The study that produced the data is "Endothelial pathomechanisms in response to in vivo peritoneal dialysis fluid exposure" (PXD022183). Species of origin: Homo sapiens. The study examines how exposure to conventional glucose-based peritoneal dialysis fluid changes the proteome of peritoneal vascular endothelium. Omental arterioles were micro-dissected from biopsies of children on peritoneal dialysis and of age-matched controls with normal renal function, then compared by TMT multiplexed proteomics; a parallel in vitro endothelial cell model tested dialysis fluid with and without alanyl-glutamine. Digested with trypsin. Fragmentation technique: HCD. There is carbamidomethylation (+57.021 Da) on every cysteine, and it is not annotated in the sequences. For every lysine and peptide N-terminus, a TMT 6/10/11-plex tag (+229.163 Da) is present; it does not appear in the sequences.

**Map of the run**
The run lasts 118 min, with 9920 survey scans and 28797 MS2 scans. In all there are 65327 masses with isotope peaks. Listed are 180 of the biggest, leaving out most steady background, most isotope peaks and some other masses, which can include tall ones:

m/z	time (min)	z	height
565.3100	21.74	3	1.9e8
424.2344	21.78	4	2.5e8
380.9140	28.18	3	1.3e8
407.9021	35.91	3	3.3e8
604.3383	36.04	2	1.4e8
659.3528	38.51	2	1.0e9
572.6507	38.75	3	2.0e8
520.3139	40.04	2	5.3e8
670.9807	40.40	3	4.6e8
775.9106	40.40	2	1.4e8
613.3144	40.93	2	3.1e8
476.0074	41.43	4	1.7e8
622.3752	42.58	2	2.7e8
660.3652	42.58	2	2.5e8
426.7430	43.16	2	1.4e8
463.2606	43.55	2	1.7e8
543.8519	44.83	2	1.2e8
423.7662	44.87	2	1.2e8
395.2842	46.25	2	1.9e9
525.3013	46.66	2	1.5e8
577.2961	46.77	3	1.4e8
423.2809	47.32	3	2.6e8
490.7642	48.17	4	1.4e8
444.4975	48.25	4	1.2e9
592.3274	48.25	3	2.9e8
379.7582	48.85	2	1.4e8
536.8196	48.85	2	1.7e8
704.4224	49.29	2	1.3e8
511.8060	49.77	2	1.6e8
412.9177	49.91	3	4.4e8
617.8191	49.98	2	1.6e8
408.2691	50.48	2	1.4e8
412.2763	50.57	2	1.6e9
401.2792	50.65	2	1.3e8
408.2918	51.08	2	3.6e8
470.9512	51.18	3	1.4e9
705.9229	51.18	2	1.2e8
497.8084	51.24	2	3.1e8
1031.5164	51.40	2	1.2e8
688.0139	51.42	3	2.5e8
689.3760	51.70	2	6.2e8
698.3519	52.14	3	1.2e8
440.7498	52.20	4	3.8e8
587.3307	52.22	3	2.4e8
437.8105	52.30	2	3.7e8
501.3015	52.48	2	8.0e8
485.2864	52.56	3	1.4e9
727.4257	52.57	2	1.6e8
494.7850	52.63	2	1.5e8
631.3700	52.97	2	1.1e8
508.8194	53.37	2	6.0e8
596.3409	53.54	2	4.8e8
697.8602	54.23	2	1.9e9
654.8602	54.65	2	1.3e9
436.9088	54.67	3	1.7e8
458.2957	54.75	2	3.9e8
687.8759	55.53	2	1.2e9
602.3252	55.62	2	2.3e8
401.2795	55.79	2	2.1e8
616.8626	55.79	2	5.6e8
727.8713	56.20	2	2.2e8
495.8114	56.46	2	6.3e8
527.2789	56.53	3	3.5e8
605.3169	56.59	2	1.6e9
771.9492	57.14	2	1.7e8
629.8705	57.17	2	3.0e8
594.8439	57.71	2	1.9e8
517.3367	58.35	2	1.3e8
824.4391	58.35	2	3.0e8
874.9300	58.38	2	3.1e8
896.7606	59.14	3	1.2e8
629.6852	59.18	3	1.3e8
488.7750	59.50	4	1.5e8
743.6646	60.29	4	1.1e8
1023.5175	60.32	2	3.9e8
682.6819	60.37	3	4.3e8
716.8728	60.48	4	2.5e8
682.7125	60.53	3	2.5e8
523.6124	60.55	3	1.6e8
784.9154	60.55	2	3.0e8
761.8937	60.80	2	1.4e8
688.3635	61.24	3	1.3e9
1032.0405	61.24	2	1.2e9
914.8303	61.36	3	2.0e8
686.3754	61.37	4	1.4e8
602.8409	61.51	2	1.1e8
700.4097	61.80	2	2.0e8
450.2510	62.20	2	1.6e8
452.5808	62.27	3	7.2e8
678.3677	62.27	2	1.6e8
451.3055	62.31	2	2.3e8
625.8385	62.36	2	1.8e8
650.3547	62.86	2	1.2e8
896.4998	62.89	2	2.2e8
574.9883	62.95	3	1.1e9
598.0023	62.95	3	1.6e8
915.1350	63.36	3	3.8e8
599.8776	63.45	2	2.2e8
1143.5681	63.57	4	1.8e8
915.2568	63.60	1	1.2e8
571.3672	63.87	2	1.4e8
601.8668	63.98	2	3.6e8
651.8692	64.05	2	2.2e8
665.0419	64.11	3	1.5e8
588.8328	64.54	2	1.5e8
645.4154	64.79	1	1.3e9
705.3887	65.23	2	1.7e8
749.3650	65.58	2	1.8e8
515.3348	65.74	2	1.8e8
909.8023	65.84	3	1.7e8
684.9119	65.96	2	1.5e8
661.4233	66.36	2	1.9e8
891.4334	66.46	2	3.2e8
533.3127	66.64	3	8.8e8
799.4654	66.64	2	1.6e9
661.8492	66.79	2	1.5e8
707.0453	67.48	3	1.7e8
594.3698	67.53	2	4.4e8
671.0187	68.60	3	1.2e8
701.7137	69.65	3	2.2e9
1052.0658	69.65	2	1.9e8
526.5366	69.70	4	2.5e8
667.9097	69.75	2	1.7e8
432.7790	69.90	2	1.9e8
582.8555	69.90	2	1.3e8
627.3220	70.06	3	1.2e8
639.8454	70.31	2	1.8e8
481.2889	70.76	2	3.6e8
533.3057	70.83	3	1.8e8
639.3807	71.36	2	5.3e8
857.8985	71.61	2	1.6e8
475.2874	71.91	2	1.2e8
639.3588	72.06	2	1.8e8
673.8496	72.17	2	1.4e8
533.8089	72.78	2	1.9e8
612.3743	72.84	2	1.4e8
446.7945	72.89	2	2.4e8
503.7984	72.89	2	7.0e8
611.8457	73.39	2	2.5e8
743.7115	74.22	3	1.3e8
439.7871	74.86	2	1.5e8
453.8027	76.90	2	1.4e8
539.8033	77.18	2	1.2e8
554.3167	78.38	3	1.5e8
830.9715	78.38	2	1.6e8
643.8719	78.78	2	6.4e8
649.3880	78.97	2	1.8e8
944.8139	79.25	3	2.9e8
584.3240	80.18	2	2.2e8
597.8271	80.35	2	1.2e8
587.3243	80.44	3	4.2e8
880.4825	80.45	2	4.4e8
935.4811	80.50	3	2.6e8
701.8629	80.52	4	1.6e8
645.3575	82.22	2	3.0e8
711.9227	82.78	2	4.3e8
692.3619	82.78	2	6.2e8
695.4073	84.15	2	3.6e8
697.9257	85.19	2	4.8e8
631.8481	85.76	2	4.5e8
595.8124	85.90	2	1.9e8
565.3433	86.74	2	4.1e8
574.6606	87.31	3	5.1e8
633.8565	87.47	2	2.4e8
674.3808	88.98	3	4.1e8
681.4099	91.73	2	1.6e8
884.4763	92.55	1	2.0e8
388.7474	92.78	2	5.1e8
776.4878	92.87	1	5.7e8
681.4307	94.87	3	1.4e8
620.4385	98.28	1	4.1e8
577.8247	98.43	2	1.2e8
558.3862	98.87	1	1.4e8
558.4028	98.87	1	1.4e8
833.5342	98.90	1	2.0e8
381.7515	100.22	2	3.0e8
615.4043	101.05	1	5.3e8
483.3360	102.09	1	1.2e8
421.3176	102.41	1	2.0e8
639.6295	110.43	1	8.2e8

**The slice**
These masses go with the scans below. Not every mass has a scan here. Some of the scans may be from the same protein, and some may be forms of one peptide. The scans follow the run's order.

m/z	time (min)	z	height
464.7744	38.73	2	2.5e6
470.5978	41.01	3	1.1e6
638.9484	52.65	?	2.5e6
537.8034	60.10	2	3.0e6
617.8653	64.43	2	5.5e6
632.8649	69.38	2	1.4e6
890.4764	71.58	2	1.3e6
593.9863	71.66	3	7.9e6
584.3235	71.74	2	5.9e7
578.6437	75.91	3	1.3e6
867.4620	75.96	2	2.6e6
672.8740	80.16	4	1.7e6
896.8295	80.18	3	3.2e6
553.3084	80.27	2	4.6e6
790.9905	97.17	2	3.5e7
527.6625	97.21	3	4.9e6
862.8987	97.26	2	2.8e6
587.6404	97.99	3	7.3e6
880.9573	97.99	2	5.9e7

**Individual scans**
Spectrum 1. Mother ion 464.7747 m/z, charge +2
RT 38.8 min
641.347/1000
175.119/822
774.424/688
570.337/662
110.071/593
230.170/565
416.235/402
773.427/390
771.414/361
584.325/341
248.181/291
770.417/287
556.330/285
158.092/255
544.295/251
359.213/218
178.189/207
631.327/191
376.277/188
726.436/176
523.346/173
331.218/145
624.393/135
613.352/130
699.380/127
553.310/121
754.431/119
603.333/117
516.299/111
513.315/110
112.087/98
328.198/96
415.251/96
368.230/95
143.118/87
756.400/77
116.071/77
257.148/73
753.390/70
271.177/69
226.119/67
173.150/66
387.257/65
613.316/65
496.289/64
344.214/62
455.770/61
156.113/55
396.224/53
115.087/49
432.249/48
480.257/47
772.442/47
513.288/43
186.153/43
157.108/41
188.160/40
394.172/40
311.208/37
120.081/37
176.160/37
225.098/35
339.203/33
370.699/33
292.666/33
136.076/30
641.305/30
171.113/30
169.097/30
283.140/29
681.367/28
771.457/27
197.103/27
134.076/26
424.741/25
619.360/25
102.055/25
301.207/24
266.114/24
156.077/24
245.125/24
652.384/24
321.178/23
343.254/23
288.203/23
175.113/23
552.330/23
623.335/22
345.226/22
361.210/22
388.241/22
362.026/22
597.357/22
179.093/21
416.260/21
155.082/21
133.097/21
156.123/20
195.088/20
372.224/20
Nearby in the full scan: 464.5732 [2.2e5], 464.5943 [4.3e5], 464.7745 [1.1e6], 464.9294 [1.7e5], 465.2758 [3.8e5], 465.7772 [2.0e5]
ID: EGPAGLR - 0.98
Ions assigned: b5 = 641.347, y1 = 175.119, y6 = 570.337, tag ion = 230.170, b2 = 416.235, b4 = 584.325, a4 = 556.330, y1-NH3 = 158.092, b1 = 359.213, a6 = 726.436, a1 = 331.218, a5 = 613.352, y6-NH3 = 553.310, b6 = 754.431, y5 = 513.315, immonium R-NH3 = 112.087, y3-NH3 = 328.198, y2-NH3 = 271.177, internal-GPA = 226.119, y5-NH3 = 496.289, prec-H2O++ = 455.770, b3 = 513.288, y1-H2O = 157.108, internal-PAGL = 339.203, internal-GPAG = 283.140, immonium E = 102.055, y2 = 288.203, b5-H2O = 623.335, y3 = 345.226, a2 = 388.241, y4 = 416.260

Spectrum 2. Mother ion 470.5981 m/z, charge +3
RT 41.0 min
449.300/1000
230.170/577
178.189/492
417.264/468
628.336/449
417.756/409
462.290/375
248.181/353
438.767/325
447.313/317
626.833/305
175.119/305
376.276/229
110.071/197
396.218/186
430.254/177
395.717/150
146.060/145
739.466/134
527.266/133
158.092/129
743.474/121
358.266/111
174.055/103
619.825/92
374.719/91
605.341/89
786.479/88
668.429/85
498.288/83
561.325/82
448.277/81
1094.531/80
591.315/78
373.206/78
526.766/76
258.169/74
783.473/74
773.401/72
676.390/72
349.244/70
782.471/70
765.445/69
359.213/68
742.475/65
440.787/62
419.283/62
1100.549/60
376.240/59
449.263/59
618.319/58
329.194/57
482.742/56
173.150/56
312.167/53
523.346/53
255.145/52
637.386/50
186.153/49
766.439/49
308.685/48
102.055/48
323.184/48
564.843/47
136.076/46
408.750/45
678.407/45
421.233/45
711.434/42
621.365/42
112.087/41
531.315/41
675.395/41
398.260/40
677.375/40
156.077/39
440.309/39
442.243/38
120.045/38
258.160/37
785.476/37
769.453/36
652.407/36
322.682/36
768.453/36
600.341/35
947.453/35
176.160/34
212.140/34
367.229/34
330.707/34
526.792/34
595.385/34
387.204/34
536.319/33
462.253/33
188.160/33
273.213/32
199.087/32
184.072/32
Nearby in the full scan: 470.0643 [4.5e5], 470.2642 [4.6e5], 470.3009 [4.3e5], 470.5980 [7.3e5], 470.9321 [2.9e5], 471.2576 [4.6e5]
ID: EREEW(kyn)AK - 0.40 / anything else - 0.60
Ions assigned: tag ion = 230.170, y2 = 447.313, y1 = 376.276, y1-H2O = 358.266, b2-NH3 = 498.288, b4 = 773.401, b1 = 359.213, y3 = 637.386, immonium E = 102.055, immonium R-NH3 = 112.087, b2++ = 258.160, b3++ = 322.682, b4++ = 387.204

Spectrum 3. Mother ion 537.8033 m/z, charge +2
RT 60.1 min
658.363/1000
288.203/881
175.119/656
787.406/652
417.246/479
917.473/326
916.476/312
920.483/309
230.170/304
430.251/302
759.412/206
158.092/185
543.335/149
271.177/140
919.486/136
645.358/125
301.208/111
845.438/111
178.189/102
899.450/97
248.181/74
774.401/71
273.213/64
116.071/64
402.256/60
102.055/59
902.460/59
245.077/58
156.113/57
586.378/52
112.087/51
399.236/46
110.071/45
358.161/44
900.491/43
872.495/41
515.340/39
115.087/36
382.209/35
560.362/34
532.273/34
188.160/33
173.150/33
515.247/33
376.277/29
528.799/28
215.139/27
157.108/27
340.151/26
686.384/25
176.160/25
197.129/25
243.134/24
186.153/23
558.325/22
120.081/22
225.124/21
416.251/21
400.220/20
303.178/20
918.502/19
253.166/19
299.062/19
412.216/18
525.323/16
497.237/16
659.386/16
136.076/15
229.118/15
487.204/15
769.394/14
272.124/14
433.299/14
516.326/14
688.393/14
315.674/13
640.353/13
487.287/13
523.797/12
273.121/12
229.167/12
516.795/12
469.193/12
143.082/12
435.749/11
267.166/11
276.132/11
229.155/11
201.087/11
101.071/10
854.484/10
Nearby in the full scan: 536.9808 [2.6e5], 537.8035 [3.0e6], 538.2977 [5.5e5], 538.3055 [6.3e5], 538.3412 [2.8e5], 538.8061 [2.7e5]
ID: AELDELR - 0.99
Ions assigned: b4 = 658.363, y2 = 288.203, y1 = 175.119, b5 = 787.406, y3 = 417.246, tag ion = 230.170, b2 = 430.251, a5 = 759.412, y1-NH3 = 158.092, b3 = 543.335, y2-NH3 = 271.177, y5 = 645.358, b1 = 301.208, y6 = 774.401, a1 = 273.213, a2 = 402.256, immonium E = 102.055, internal-DE = 245.077, immonium R-NH3 = 112.087, y3-H2O = 399.236, internal-ELD = 358.161, b6 = 900.491, a6 = 872.495, a3 = 515.340, y4 = 532.273, y4-NH3 = 515.247, prec-H2O++ = 528.799, internal-EL-CO = 215.139, y1-H2O = 157.108, internal-ELD-H2O = 340.151, internal-EL = 243.134, internal-EL-H2O = 225.124, y3-NH3 = 400.220, b3-H2O = 525.323, internal-LD = 229.118, internal-ELDE = 487.204, b5-H2O = 769.394, b4-H2O = 640.353

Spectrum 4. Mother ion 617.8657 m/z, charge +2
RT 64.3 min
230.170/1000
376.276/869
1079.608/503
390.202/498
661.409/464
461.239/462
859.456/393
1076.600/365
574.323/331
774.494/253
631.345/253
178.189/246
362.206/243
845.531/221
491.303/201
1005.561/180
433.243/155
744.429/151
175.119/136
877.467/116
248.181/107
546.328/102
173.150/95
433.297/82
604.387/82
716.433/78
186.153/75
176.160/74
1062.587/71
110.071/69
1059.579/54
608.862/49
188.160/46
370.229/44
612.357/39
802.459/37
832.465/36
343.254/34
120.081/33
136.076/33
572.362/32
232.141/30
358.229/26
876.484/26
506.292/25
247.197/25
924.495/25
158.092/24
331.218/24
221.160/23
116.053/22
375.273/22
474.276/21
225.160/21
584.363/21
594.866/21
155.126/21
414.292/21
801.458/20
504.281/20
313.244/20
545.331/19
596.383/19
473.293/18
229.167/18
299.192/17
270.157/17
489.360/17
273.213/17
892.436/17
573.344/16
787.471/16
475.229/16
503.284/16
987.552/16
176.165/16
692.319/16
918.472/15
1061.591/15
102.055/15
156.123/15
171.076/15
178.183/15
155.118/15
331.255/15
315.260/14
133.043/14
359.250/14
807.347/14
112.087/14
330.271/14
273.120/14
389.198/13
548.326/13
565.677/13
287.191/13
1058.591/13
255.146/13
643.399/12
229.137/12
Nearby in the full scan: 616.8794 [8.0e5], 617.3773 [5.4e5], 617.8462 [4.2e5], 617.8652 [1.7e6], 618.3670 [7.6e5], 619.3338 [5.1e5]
ID: CALGLDK - 0.99
Ions assigned: tag ion = 230.170, y1 = 376.276, b1 = 390.202, y4 = 661.409, b2 = 461.239, b6 = 859.456, b3 = 574.323, y5 = 774.494, b4 = 631.345, a1 = 362.206, y6 = 845.531, y2 = 491.303, a2 = 433.243, b5 = 744.429, a3 = 546.328, y3 = 604.387, a5 = 716.433, prec-H2O++ = 608.862, y2-NH3 = 474.276, y2-H2O = 473.293, immonium C(cam) = 133.043, y1-NH3 = 359.250, y4-H2O = 643.399

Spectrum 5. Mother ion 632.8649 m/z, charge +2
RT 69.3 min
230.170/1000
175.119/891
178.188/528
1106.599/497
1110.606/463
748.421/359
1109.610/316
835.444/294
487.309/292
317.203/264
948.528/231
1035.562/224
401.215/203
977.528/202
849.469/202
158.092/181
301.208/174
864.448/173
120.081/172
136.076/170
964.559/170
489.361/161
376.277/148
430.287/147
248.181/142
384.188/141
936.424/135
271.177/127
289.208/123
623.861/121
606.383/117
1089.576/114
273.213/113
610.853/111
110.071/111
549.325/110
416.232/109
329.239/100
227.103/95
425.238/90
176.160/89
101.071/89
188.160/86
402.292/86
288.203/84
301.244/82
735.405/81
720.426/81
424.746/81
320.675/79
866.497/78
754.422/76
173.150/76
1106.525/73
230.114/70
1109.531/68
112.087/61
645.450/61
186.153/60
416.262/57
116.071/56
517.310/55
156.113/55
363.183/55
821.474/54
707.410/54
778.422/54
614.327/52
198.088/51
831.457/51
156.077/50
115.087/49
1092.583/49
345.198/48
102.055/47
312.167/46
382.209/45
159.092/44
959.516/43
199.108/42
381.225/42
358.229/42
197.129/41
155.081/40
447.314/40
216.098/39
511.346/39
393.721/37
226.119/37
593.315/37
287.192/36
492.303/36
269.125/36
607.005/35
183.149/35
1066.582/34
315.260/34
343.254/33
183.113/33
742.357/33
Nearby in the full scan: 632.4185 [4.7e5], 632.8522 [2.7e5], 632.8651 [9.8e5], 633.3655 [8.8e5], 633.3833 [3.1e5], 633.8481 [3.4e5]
ID: SLGFNTQIR - 0.99
Ions assigned: tag ion = 230.170, y1 = 175.119, b5 = 748.421, y7 = 835.444, b3 = 487.309, b1 = 317.203, y8 = 948.528, b7 = 977.528, b6 = 849.469, y1-NH3 = 158.092, immonium F = 120.081, b2 = 430.287, y2-NH3 = 271.177, a1 = 289.208, prec-H2O++ = 623.861, immonium Q = 101.071, a2 = 402.292, y2 = 288.203, a5 = 720.426, immonium R-NH3 = 112.087, y3 = 416.262, y4 = 517.310, a6 = 821.474, y6 = 778.422, y5-NH3 = 614.327, b6-H2O = 831.457, b7-H2O = 959.516

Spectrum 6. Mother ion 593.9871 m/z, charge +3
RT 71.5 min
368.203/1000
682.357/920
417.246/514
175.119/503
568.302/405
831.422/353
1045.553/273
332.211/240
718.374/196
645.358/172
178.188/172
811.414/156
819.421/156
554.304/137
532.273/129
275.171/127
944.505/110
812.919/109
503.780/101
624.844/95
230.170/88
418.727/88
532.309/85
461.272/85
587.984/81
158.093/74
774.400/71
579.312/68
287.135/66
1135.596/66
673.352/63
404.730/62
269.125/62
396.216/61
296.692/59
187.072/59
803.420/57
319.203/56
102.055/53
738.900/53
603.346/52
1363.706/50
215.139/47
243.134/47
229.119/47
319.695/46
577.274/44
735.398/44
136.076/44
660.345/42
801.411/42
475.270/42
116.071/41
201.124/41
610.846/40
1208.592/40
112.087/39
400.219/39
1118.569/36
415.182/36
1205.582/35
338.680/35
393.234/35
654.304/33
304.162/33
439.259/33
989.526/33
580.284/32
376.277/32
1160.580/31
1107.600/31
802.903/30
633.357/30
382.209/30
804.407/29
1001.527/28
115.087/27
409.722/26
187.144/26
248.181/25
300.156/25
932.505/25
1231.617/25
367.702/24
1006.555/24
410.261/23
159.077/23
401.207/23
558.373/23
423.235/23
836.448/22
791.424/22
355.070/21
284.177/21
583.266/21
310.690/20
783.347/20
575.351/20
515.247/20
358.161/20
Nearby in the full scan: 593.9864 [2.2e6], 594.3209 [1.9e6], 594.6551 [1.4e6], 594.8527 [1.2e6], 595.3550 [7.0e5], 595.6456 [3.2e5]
ID: YRADTLGELDLER - 0.99
Ions assigned: b4++ = 368.203, b10++ = 682.357, y3 = 417.246, y1 = 175.119, b8++ = 568.302, y7 = 831.422, y9 = 1045.553, b4-NH3 = 718.374, y5 = 645.358, b5-NH3 = 819.421, y4 = 532.273, b2++ = 275.171, y8 = 944.505, b7++ = 503.780, b9++ = 624.844, tag ion = 230.170, b5++ = 418.727, b2-NH3 = 532.309, prec-H2O+++ = 587.984, y1-NH3 = 158.093, y6 = 774.400, y2-NH3 = 287.135, b8 = 1135.596, b10-H2O++ = 673.352, internal-AD = 187.072, b12++ = 803.420, immonium E = 102.055, b11++ = 738.900, b3-NH3 = 603.346, b10 = 1363.706, internal-TL = 215.139, internal-EL = 243.134, internal-LD = 229.119, b4 = 735.398, immonium Y = 136.076, b6++ = 475.270, internal-LD-CO = 201.124, immonium R-NH3 = 112.087, y3-NH3 = 400.219, b8-NH3 = 1118.569, internal-GELD = 415.182, b1 = 393.234, y2 = 304.162, b7-NH3 = 989.526, y10 = 1160.580, a8 = 1107.600, b5-H2O++ = 409.722, internal-TL-CO = 187.144, internal-LGE = 300.156, b6-NH3 = 932.505, y11 = 1231.617, b7 = 1006.555, internal-AD-CO = 159.077, internal-ADTL = 401.207, b5 = 836.448, b3++ = 310.690, y4-NH3 = 515.247, internal-ELD = 358.161

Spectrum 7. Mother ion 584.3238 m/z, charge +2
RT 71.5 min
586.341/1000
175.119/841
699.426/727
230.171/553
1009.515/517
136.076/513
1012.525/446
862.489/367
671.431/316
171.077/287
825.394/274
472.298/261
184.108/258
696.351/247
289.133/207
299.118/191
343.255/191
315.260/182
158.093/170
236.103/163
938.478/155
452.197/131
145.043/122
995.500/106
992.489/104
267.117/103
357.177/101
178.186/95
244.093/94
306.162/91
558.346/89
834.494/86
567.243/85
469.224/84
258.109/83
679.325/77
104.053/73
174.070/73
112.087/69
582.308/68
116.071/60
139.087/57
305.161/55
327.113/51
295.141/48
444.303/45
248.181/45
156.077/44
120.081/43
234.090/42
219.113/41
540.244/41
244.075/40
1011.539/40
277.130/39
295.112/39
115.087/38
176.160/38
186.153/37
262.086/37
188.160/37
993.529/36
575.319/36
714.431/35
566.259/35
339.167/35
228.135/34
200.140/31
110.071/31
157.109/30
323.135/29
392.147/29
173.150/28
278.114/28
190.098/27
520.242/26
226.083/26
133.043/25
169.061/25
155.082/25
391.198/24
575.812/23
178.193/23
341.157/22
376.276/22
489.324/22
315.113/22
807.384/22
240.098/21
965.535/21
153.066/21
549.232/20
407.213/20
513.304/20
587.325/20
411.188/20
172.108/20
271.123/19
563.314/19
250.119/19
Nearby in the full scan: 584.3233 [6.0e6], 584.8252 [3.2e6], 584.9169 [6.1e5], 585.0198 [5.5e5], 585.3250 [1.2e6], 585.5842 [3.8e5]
ID: IENIYMR - 0.99
Ions assigned: b3 = 586.341, y1 = 175.119, b4 = 699.426, tag ion = 230.171, immonium Y = 136.076, b5 = 862.489, a4 = 671.431, y6 = 825.394, b2 = 472.298, y5 = 696.351, y2-NH3 = 289.133, b1 = 343.255, a1 = 315.260, y1-NH3 = 158.093, y3-NH3 = 452.197, internal-YM-CO = 267.117, internal-ENI = 357.177, internal-EN = 244.093, y2 = 306.162, a3 = 558.346, a5 = 834.494, y3 = 469.224, y5-NH3 = 679.325, immonium M = 104.053, immonium R-NH3 = 112.087, y4 = 582.308, a2 = 444.303, internal-YM = 295.112, b6 = 993.529, prec-H2O++ = 575.319, internal-ENI-H2O = 339.167, internal-NI = 228.135, internal-NI-CO = 200.140, y1-H2O = 157.109, internal-ENIY = 520.242, internal-EN-H2O = 226.083, internal-NIY = 391.198, prec-NH3++ = 575.812, y6-H2O = 807.384, a6 = 965.535

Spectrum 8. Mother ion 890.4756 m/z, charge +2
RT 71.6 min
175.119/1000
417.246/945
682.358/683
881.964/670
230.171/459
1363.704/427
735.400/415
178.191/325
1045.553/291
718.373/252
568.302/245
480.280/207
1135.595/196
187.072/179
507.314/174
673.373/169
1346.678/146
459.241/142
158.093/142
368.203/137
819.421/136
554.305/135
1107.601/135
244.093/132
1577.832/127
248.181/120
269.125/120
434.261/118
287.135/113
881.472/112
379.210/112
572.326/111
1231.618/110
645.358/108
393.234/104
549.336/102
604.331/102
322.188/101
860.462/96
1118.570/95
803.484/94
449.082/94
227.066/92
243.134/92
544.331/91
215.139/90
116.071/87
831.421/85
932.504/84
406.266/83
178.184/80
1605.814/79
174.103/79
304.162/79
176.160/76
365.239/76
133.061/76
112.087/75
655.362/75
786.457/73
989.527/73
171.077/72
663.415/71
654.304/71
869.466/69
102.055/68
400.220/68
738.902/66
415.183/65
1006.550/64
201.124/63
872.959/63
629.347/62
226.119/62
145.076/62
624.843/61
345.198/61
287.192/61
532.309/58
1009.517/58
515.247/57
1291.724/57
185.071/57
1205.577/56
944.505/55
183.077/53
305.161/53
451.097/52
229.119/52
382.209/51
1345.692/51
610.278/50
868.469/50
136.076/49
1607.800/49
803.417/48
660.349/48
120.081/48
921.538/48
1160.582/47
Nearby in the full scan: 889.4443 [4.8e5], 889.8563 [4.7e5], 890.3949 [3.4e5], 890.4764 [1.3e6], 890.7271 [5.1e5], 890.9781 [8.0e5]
Same neutral mass as scan 6, at another charge and at about the same time. Shared peaks include scan 6's y2, y3, y5, y7, y8, y9, y10 and y11.
ID: YRADTLGELDLER - 0.99
Ions assigned: y1 = 175.119, y3 = 417.246, b10++ = 682.358, prec-NH3++ = 881.964, tag ion = 230.171, b10 = 1363.704, b4 = 735.400, y9 = 1045.553, b4-NH3 = 718.373, b8++ = 568.302, b8 = 1135.595, internal-AD = 187.072, b10-NH3 = 1346.678, y1-NH3 = 158.093, b5-NH3 = 819.421, a8 = 1107.601, y2-NH3 = 287.135, prec-H2O++ = 881.472, y11 = 1231.618, y5 = 645.358, b1 = 393.234, b2 = 549.336, b8-NH3 = 1118.570, internal-EL = 243.134, internal-TL = 215.139, y7 = 831.421, b6-NH3 = 932.504, y2 = 304.162, a1 = 365.239, immonium R-NH3 = 112.087, b7-NH3 = 989.527, immonium E = 102.055, y3-NH3 = 400.220, b11++ = 738.902, internal-GELD = 415.183, b7 = 1006.550, internal-LD-CO = 201.124, b9++ = 624.843, b2-NH3 = 532.309, y4-NH3 = 515.247, y8 = 944.505, internal-LD = 229.119, b10-H2O = 1345.692, immonium Y = 136.076, b12++ = 803.417, y10 = 1160.582

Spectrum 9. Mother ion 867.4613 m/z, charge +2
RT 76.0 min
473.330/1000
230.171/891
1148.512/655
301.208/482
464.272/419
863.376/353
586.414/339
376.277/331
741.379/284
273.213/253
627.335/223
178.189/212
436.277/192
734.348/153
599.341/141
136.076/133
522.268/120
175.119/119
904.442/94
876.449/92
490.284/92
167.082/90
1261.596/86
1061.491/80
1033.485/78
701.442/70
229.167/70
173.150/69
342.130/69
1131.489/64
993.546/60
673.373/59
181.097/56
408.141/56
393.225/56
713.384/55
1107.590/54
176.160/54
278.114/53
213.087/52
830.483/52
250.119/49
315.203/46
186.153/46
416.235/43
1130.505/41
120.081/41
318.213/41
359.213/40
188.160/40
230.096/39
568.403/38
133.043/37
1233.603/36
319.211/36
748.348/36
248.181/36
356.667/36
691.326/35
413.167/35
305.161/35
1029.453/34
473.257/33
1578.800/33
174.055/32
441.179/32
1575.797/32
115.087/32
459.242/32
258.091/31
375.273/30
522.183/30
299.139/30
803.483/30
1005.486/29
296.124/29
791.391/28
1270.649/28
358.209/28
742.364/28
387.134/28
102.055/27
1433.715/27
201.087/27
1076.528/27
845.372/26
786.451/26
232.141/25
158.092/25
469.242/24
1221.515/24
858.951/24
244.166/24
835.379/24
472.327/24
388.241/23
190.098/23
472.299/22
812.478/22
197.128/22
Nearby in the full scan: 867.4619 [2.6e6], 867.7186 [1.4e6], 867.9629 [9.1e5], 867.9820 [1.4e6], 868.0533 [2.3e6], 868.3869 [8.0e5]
ID: AYYNYEDLPK - 0.99
Ions assigned: y2 = 473.330, tag ion = 230.171, b7 = 1148.512, b1 = 301.208, b2 = 464.272, y3 = 586.414, y1 = 376.277, b4 = 741.379, a1 = 273.213, b3 = 627.335, a2 = 436.277, a3 = 599.341, immonium Y = 136.076, b5 = 904.442, a5 = 876.449, b8 = 1261.596, b6 = 1033.485, y4 = 701.442, b7-NH3 = 1131.489, y6 = 993.546, internal-YED = 408.141, a4 = 713.384, y7 = 1107.590, internal-YN = 278.114, y5 = 830.483, internal-YN-CO = 250.119, b7-H2O = 1130.505, y3-H2O = 568.403, a8 = 1233.603, internal-YYN = 441.179, internal-NYED = 522.183, a6 = 1005.486, y8 = 1270.649, immonium E = 102.055, y9 = 1433.715, prec-NH3++ = 858.951, y5-H2O = 812.478

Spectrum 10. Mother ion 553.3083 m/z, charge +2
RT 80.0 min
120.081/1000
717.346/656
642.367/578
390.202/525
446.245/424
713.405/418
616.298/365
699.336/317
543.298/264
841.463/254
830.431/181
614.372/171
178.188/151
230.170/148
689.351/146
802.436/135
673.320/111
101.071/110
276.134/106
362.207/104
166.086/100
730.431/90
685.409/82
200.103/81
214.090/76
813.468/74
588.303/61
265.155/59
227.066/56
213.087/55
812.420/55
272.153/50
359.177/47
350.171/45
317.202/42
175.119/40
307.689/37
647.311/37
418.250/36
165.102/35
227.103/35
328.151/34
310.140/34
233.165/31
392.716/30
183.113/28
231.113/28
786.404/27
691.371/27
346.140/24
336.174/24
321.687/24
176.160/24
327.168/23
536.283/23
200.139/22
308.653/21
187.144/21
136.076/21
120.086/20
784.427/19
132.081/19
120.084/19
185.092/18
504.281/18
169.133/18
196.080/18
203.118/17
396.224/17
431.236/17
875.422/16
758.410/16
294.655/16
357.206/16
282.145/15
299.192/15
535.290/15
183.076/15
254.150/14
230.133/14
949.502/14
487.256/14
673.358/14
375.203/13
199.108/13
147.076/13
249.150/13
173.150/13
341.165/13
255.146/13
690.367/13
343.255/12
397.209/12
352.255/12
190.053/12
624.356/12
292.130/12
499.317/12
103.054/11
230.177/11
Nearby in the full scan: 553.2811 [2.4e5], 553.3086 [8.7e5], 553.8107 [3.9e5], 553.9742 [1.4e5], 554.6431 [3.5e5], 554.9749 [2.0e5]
ID: SEPVAQVF - 0.99
Ions assigned: immonium F = 120.081, b4 = 642.367, b2 = 446.245, b5 = 713.405, b3 = 543.298, b6 = 841.463, a4 = 614.372, tag ion = 230.170, immonium Q = 101.071, y1 = 166.086, a5 = 685.409, a6 = 813.468, y2 = 265.155, b1 = 317.202, a2 = 418.250, internal-PVAQ = 396.224, y3-H2O = 375.203, internal-EPVA = 397.209, b4-H2O = 624.356

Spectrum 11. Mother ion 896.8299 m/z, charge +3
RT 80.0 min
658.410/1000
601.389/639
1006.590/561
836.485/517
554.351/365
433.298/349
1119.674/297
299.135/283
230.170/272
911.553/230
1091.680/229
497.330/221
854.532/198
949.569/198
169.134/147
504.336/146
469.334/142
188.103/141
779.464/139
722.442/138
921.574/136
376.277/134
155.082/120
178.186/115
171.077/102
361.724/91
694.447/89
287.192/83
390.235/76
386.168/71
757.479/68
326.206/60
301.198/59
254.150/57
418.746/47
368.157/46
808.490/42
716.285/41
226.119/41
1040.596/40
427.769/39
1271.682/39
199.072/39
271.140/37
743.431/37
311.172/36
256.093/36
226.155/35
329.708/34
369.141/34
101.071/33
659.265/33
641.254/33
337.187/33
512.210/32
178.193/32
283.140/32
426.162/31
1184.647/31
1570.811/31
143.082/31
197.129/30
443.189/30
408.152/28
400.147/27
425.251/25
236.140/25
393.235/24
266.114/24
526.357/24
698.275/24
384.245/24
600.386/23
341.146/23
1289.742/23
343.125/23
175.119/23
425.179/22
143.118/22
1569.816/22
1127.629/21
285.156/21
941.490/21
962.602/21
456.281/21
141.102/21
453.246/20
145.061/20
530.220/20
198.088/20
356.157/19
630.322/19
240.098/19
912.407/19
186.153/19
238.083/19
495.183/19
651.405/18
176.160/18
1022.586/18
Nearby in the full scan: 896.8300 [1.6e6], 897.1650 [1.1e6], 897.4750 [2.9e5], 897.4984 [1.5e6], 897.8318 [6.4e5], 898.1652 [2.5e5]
ID: GPLGPAGGIGLP(ox)GQSGSEGPVGPAGK - 0.75 / anything else - 0.25
Ions assigned: y5 = 658.410, y4 = 601.389, b10 = 1006.590, b8 = 836.485, b4 = 554.351, y2 = 433.298, b11 = 1119.674, internal-P(ox)GQ = 299.135, tag ion = 230.170, y8 = 911.553, a11 = 1091.680, b3 = 497.330, y7 = 854.532, b9 = 949.569, internal-PV-CO = 169.134, y3 = 504.336, a3 = 469.334, b7 = 779.464, b6 = 722.442, a9 = 921.574, y1 = 376.277, internal-GP = 155.082, internal-P(ox)G = 171.077, a6 = 694.447, b1 = 287.192, internal-P(ox)GQS = 386.168, y6 = 757.479, y4++ = 301.198, internal-GPV = 254.150, a8 = 808.490, internal-GPA = 226.119, y9 = 1040.596, y7++ = 427.769, y12 = 1271.682, internal-GPVG = 311.172, y5++ = 329.708, immonium Q = 101.071, internal-GPAG = 283.140, y11 = 1184.647, y15 iso1 = 1570.811, internal-P(ox)G-CO = 143.082, internal-PV = 197.129, internal-P(ox)GQSG = 443.189, a4 = 526.357, b2 = 384.245, b13 = 1289.742, y15 = 1569.816, y10 = 1127.629, internal-GGIG = 285.156, y8++ = 456.281, internal-PAGGIG = 453.246, internal-SG = 145.061, internal-P(ox)GQSGS = 530.220, b5 = 651.405, y9-H2O = 1022.586

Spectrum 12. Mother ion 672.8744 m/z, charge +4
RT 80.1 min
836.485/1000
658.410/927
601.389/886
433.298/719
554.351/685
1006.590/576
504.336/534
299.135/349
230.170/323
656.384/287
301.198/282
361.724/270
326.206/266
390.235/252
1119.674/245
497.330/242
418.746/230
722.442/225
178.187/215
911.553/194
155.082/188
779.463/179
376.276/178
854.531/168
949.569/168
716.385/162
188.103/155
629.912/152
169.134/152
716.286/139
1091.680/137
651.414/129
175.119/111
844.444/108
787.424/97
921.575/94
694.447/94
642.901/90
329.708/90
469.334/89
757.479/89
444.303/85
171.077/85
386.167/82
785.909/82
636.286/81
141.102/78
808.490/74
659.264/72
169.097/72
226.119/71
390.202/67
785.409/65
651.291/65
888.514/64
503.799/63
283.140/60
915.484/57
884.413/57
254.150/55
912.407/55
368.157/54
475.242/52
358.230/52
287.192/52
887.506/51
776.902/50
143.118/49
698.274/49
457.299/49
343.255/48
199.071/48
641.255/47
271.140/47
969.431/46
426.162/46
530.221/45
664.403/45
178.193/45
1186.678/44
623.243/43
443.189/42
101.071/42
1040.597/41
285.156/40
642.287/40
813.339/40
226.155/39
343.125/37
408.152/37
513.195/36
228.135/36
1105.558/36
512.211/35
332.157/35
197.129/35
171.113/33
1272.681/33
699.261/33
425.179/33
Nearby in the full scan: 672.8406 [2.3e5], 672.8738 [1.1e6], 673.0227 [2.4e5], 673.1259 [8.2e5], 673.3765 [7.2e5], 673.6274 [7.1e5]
ID: GPLGPAGGIGLP(ox)GQSGSEGPVGPAGK - 0.70 / anything else - 0.30
Ions assigned: b8 = 836.485, y5 = 658.410, y4 = 601.389, y2 = 433.298, b4 = 554.351, b10 = 1006.590, y3 = 504.336, internal-P(ox)GQ = 299.135, tag ion = 230.170, y4++ = 301.198, b11 = 1119.674, b3 = 497.330, b6 = 722.442, y8 = 911.553, internal-GP = 155.082, b7 = 779.463, y1 = 376.276, y7 = 854.531, b9 = 949.569, internal-PV-CO = 169.134, a11 = 1091.680, a9 = 921.575, a6 = 694.447, y5++ = 329.708, a3 = 469.334, y6 = 757.479, internal-P(ox)G = 171.077, internal-P(ox)GQS = 386.167, y15++ iso1 = 785.909, internal-PA-CO = 141.102, a8 = 808.490, internal-PA = 169.097, internal-GPA = 226.119, y15++ = 785.409, internal-GPAG = 283.140, internal-GPV = 254.150, b1 = 287.192, y15-NH3++ = 776.902, internal-LG-CO = 143.118, internal-P(ox)GQSGS = 530.221, internal-P(ox)GQSG = 443.189, immonium Q = 101.071, y9 = 1040.597, internal-GGIG = 285.156, internal-GGI = 228.135, internal-PV = 197.129, internal-LG = 171.113

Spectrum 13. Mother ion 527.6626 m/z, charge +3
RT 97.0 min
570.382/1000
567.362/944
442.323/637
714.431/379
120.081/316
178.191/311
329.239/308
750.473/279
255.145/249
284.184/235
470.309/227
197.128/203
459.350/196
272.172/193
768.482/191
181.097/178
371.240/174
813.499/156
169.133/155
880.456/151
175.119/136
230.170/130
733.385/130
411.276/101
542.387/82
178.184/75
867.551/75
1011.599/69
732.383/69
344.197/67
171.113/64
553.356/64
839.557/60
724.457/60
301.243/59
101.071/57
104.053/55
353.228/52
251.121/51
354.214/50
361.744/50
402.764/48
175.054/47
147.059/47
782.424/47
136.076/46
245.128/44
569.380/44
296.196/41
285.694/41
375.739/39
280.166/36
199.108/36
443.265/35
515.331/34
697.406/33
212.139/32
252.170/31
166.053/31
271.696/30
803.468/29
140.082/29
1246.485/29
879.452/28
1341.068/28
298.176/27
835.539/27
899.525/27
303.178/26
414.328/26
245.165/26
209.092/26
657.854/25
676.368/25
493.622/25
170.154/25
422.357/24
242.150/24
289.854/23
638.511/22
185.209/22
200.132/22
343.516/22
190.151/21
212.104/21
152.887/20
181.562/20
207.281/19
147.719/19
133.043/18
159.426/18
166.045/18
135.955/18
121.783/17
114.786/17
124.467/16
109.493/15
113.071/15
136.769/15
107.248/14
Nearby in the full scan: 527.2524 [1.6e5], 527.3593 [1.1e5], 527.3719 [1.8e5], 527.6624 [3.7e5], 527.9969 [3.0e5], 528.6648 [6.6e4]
ID: VLQPTVFPVVPR - 0.99
Ions assigned: b3 = 570.382, y5 = 567.362, b2 = 442.323, y6 = 714.431, immonium F = 120.081, b1 = 329.239, b5-H2O = 750.473, y2-NH3 = 255.145, y5++ = 284.184, y4 = 470.309, internal-PV = 197.128, y2 = 272.172, b5 = 768.482, internal-PT-H2O = 181.097, y3 = 371.240, y7 = 813.499, internal-PV-CO = 169.133, y1 = 175.119, tag ion = 230.170, a3 = 542.387, b6 = 867.551, y9 = 1011.599, internal-VFP = 344.197, internal-PT-CO = 171.113, b3-NH3 = 553.356, a6 = 839.557, a1 = 301.243, immonium Q = 101.071, y3-H2O = 353.228, y3-NH3 = 354.214, internal-FP = 245.128, internal-PVV = 296.196, internal-PTV-H2O = 280.166, internal-PT = 199.108, internal-VFPV = 443.265, y6-NH3 = 697.406, internal-PTV = 298.176, a2 = 414.328, internal-LQ = 242.150

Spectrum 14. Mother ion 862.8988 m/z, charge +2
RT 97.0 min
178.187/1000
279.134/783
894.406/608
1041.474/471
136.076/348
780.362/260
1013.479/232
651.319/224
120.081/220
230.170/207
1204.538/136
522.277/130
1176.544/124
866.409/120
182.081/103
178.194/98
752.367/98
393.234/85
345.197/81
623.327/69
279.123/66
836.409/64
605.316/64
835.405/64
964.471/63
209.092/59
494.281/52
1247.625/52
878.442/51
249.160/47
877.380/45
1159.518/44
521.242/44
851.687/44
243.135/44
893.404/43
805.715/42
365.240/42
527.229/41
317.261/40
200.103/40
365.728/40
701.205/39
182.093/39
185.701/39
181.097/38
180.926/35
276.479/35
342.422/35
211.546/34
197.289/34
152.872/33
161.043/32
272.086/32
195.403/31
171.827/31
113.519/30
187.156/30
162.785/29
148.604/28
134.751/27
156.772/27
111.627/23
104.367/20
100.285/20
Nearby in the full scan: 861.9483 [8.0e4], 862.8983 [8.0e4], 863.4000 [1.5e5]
ID: YEEENFYLEPY - 0.99
Ions assigned: y2 = 279.134, b5 = 894.406, b6 = 1041.474, immonium Y = 136.076, b4 = 780.362, a6 = 1013.479, b3 = 651.319, immonium F = 120.081, tag ion = 230.170, b7 = 1204.538, b2 = 522.277, a7 = 1176.544, a5 = 866.409, y1 = 182.081, a4 = 752.367, b1 = 393.234, a3 = 623.327, a2 = 494.281, b5-NH3 = 877.380, internal-LE = 243.135, a1 = 365.240

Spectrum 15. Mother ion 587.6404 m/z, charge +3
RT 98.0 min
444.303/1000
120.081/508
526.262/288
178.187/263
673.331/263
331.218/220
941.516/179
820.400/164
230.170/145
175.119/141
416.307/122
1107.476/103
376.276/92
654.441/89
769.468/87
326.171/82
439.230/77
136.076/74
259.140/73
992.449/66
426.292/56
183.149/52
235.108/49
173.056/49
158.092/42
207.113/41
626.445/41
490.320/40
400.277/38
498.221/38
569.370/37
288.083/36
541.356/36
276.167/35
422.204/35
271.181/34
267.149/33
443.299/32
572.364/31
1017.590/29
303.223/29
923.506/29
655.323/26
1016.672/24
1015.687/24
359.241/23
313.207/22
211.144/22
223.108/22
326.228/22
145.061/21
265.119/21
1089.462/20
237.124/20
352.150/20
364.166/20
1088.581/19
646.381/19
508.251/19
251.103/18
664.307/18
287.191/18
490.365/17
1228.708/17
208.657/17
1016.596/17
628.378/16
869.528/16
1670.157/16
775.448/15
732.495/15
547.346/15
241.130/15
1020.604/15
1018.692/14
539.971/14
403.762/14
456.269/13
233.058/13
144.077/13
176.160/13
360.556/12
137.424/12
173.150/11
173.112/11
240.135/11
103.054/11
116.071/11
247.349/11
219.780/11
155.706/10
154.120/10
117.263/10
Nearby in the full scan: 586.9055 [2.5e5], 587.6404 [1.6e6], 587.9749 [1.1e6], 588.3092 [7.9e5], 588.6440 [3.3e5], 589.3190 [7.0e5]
ID: TIPIDGDFFSYTR - 0.99
Ions assigned: b2 = 444.303, immonium F = 120.081, y4 = 526.262, y5 = 673.331, b1 = 331.218, b7 = 941.516, y6 = 820.400, tag ion = 230.170, y1 = 175.119, a2 = 416.307, y9 = 1107.476, b4 = 654.441, b5 = 769.468, internal-PID = 326.171, y3 = 439.230, immonium Y = 136.076, y2-NH3 = 259.140, y8 = 992.449, b2-H2O = 426.292, internal-IP-CO = 183.149, internal-FS = 235.108, internal-DG = 173.056, y1-NH3 = 158.092, internal-FS-CO = 207.113, a4 = 626.445, internal-PIDGD = 498.221, internal-DGD = 288.083, b3 = 541.356, y2 = 276.167, y3-NH3 = 422.204, a1 = 303.223, b7-H2O = 923.506, y5-H2O = 655.323, internal-IP = 211.144, internal-SY-CO = 223.108, internal-DG-CO = 145.061, internal-YT = 265.119, y9-H2O = 1089.462, internal-YT-CO = 237.124, internal-SYT = 352.150, b8 = 1088.581, y4-H2O = 508.251, internal-SY = 251.103

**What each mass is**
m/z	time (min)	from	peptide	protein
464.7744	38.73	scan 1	EGPAGLR	COL5A3
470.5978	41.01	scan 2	EREEW(kyn)AK (only a guess)	UQCRB, if the peptide is right
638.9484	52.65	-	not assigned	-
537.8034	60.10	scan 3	AELDELR	HIP1
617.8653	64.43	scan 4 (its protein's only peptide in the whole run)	CALGLDK	ABHD5 (rests on one peptide)
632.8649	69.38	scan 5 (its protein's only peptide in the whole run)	SLGFNTQIR	CRYBG1 (rests on one peptide)
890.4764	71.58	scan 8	YRADTLGELDLER	ACOT1 (or a close relative)
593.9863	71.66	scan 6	YRADTLGELDLER	ACOT1 (or a close relative)
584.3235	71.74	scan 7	IENIYMR	ACSL1
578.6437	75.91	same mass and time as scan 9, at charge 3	AYYNYEDLPK	ACOT1 (or a close relative)
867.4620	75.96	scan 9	AYYNYEDLPK	ACOT1 (or a close relative)
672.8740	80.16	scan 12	GPLGPAGGIGLP(ox)GQSGSEGPVGPAGK (uncertain)	COL5A3, if the peptide is right
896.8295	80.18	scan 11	GPLGPAGGIGLP(ox)GQSGSEGPVGPAGK (uncertain)	COL5A3, if the peptide is right
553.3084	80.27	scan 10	SEPVAQVF	ACSL1
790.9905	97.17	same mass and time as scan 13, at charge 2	VLQPTVFPVVPR	ACSL1
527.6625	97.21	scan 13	VLQPTVFPVVPR	ACSL1
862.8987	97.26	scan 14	YEEENFYLEPY	UQCRB
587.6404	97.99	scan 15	TIPIDGDFFSYTR	ALDH2
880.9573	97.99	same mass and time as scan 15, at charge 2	TIPIDGDFFSYTR	ALDH2

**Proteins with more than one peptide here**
- Scans 6, 8 and 9: 2 peptides of Acyl-coenzyme A thioesterase 1 (ACOT1, Q86TX2). These scans cover residues 52-64 and 189-198 of its 421 residues. Each could also come from a close relative.
- Scans 7, 10 and 13: 3 peptides of Long-chain-fatty-acid--CoA ligase 1 (ACSL1, P33121). These scans cover residues 357-368 and 573-587 of its 698 residues.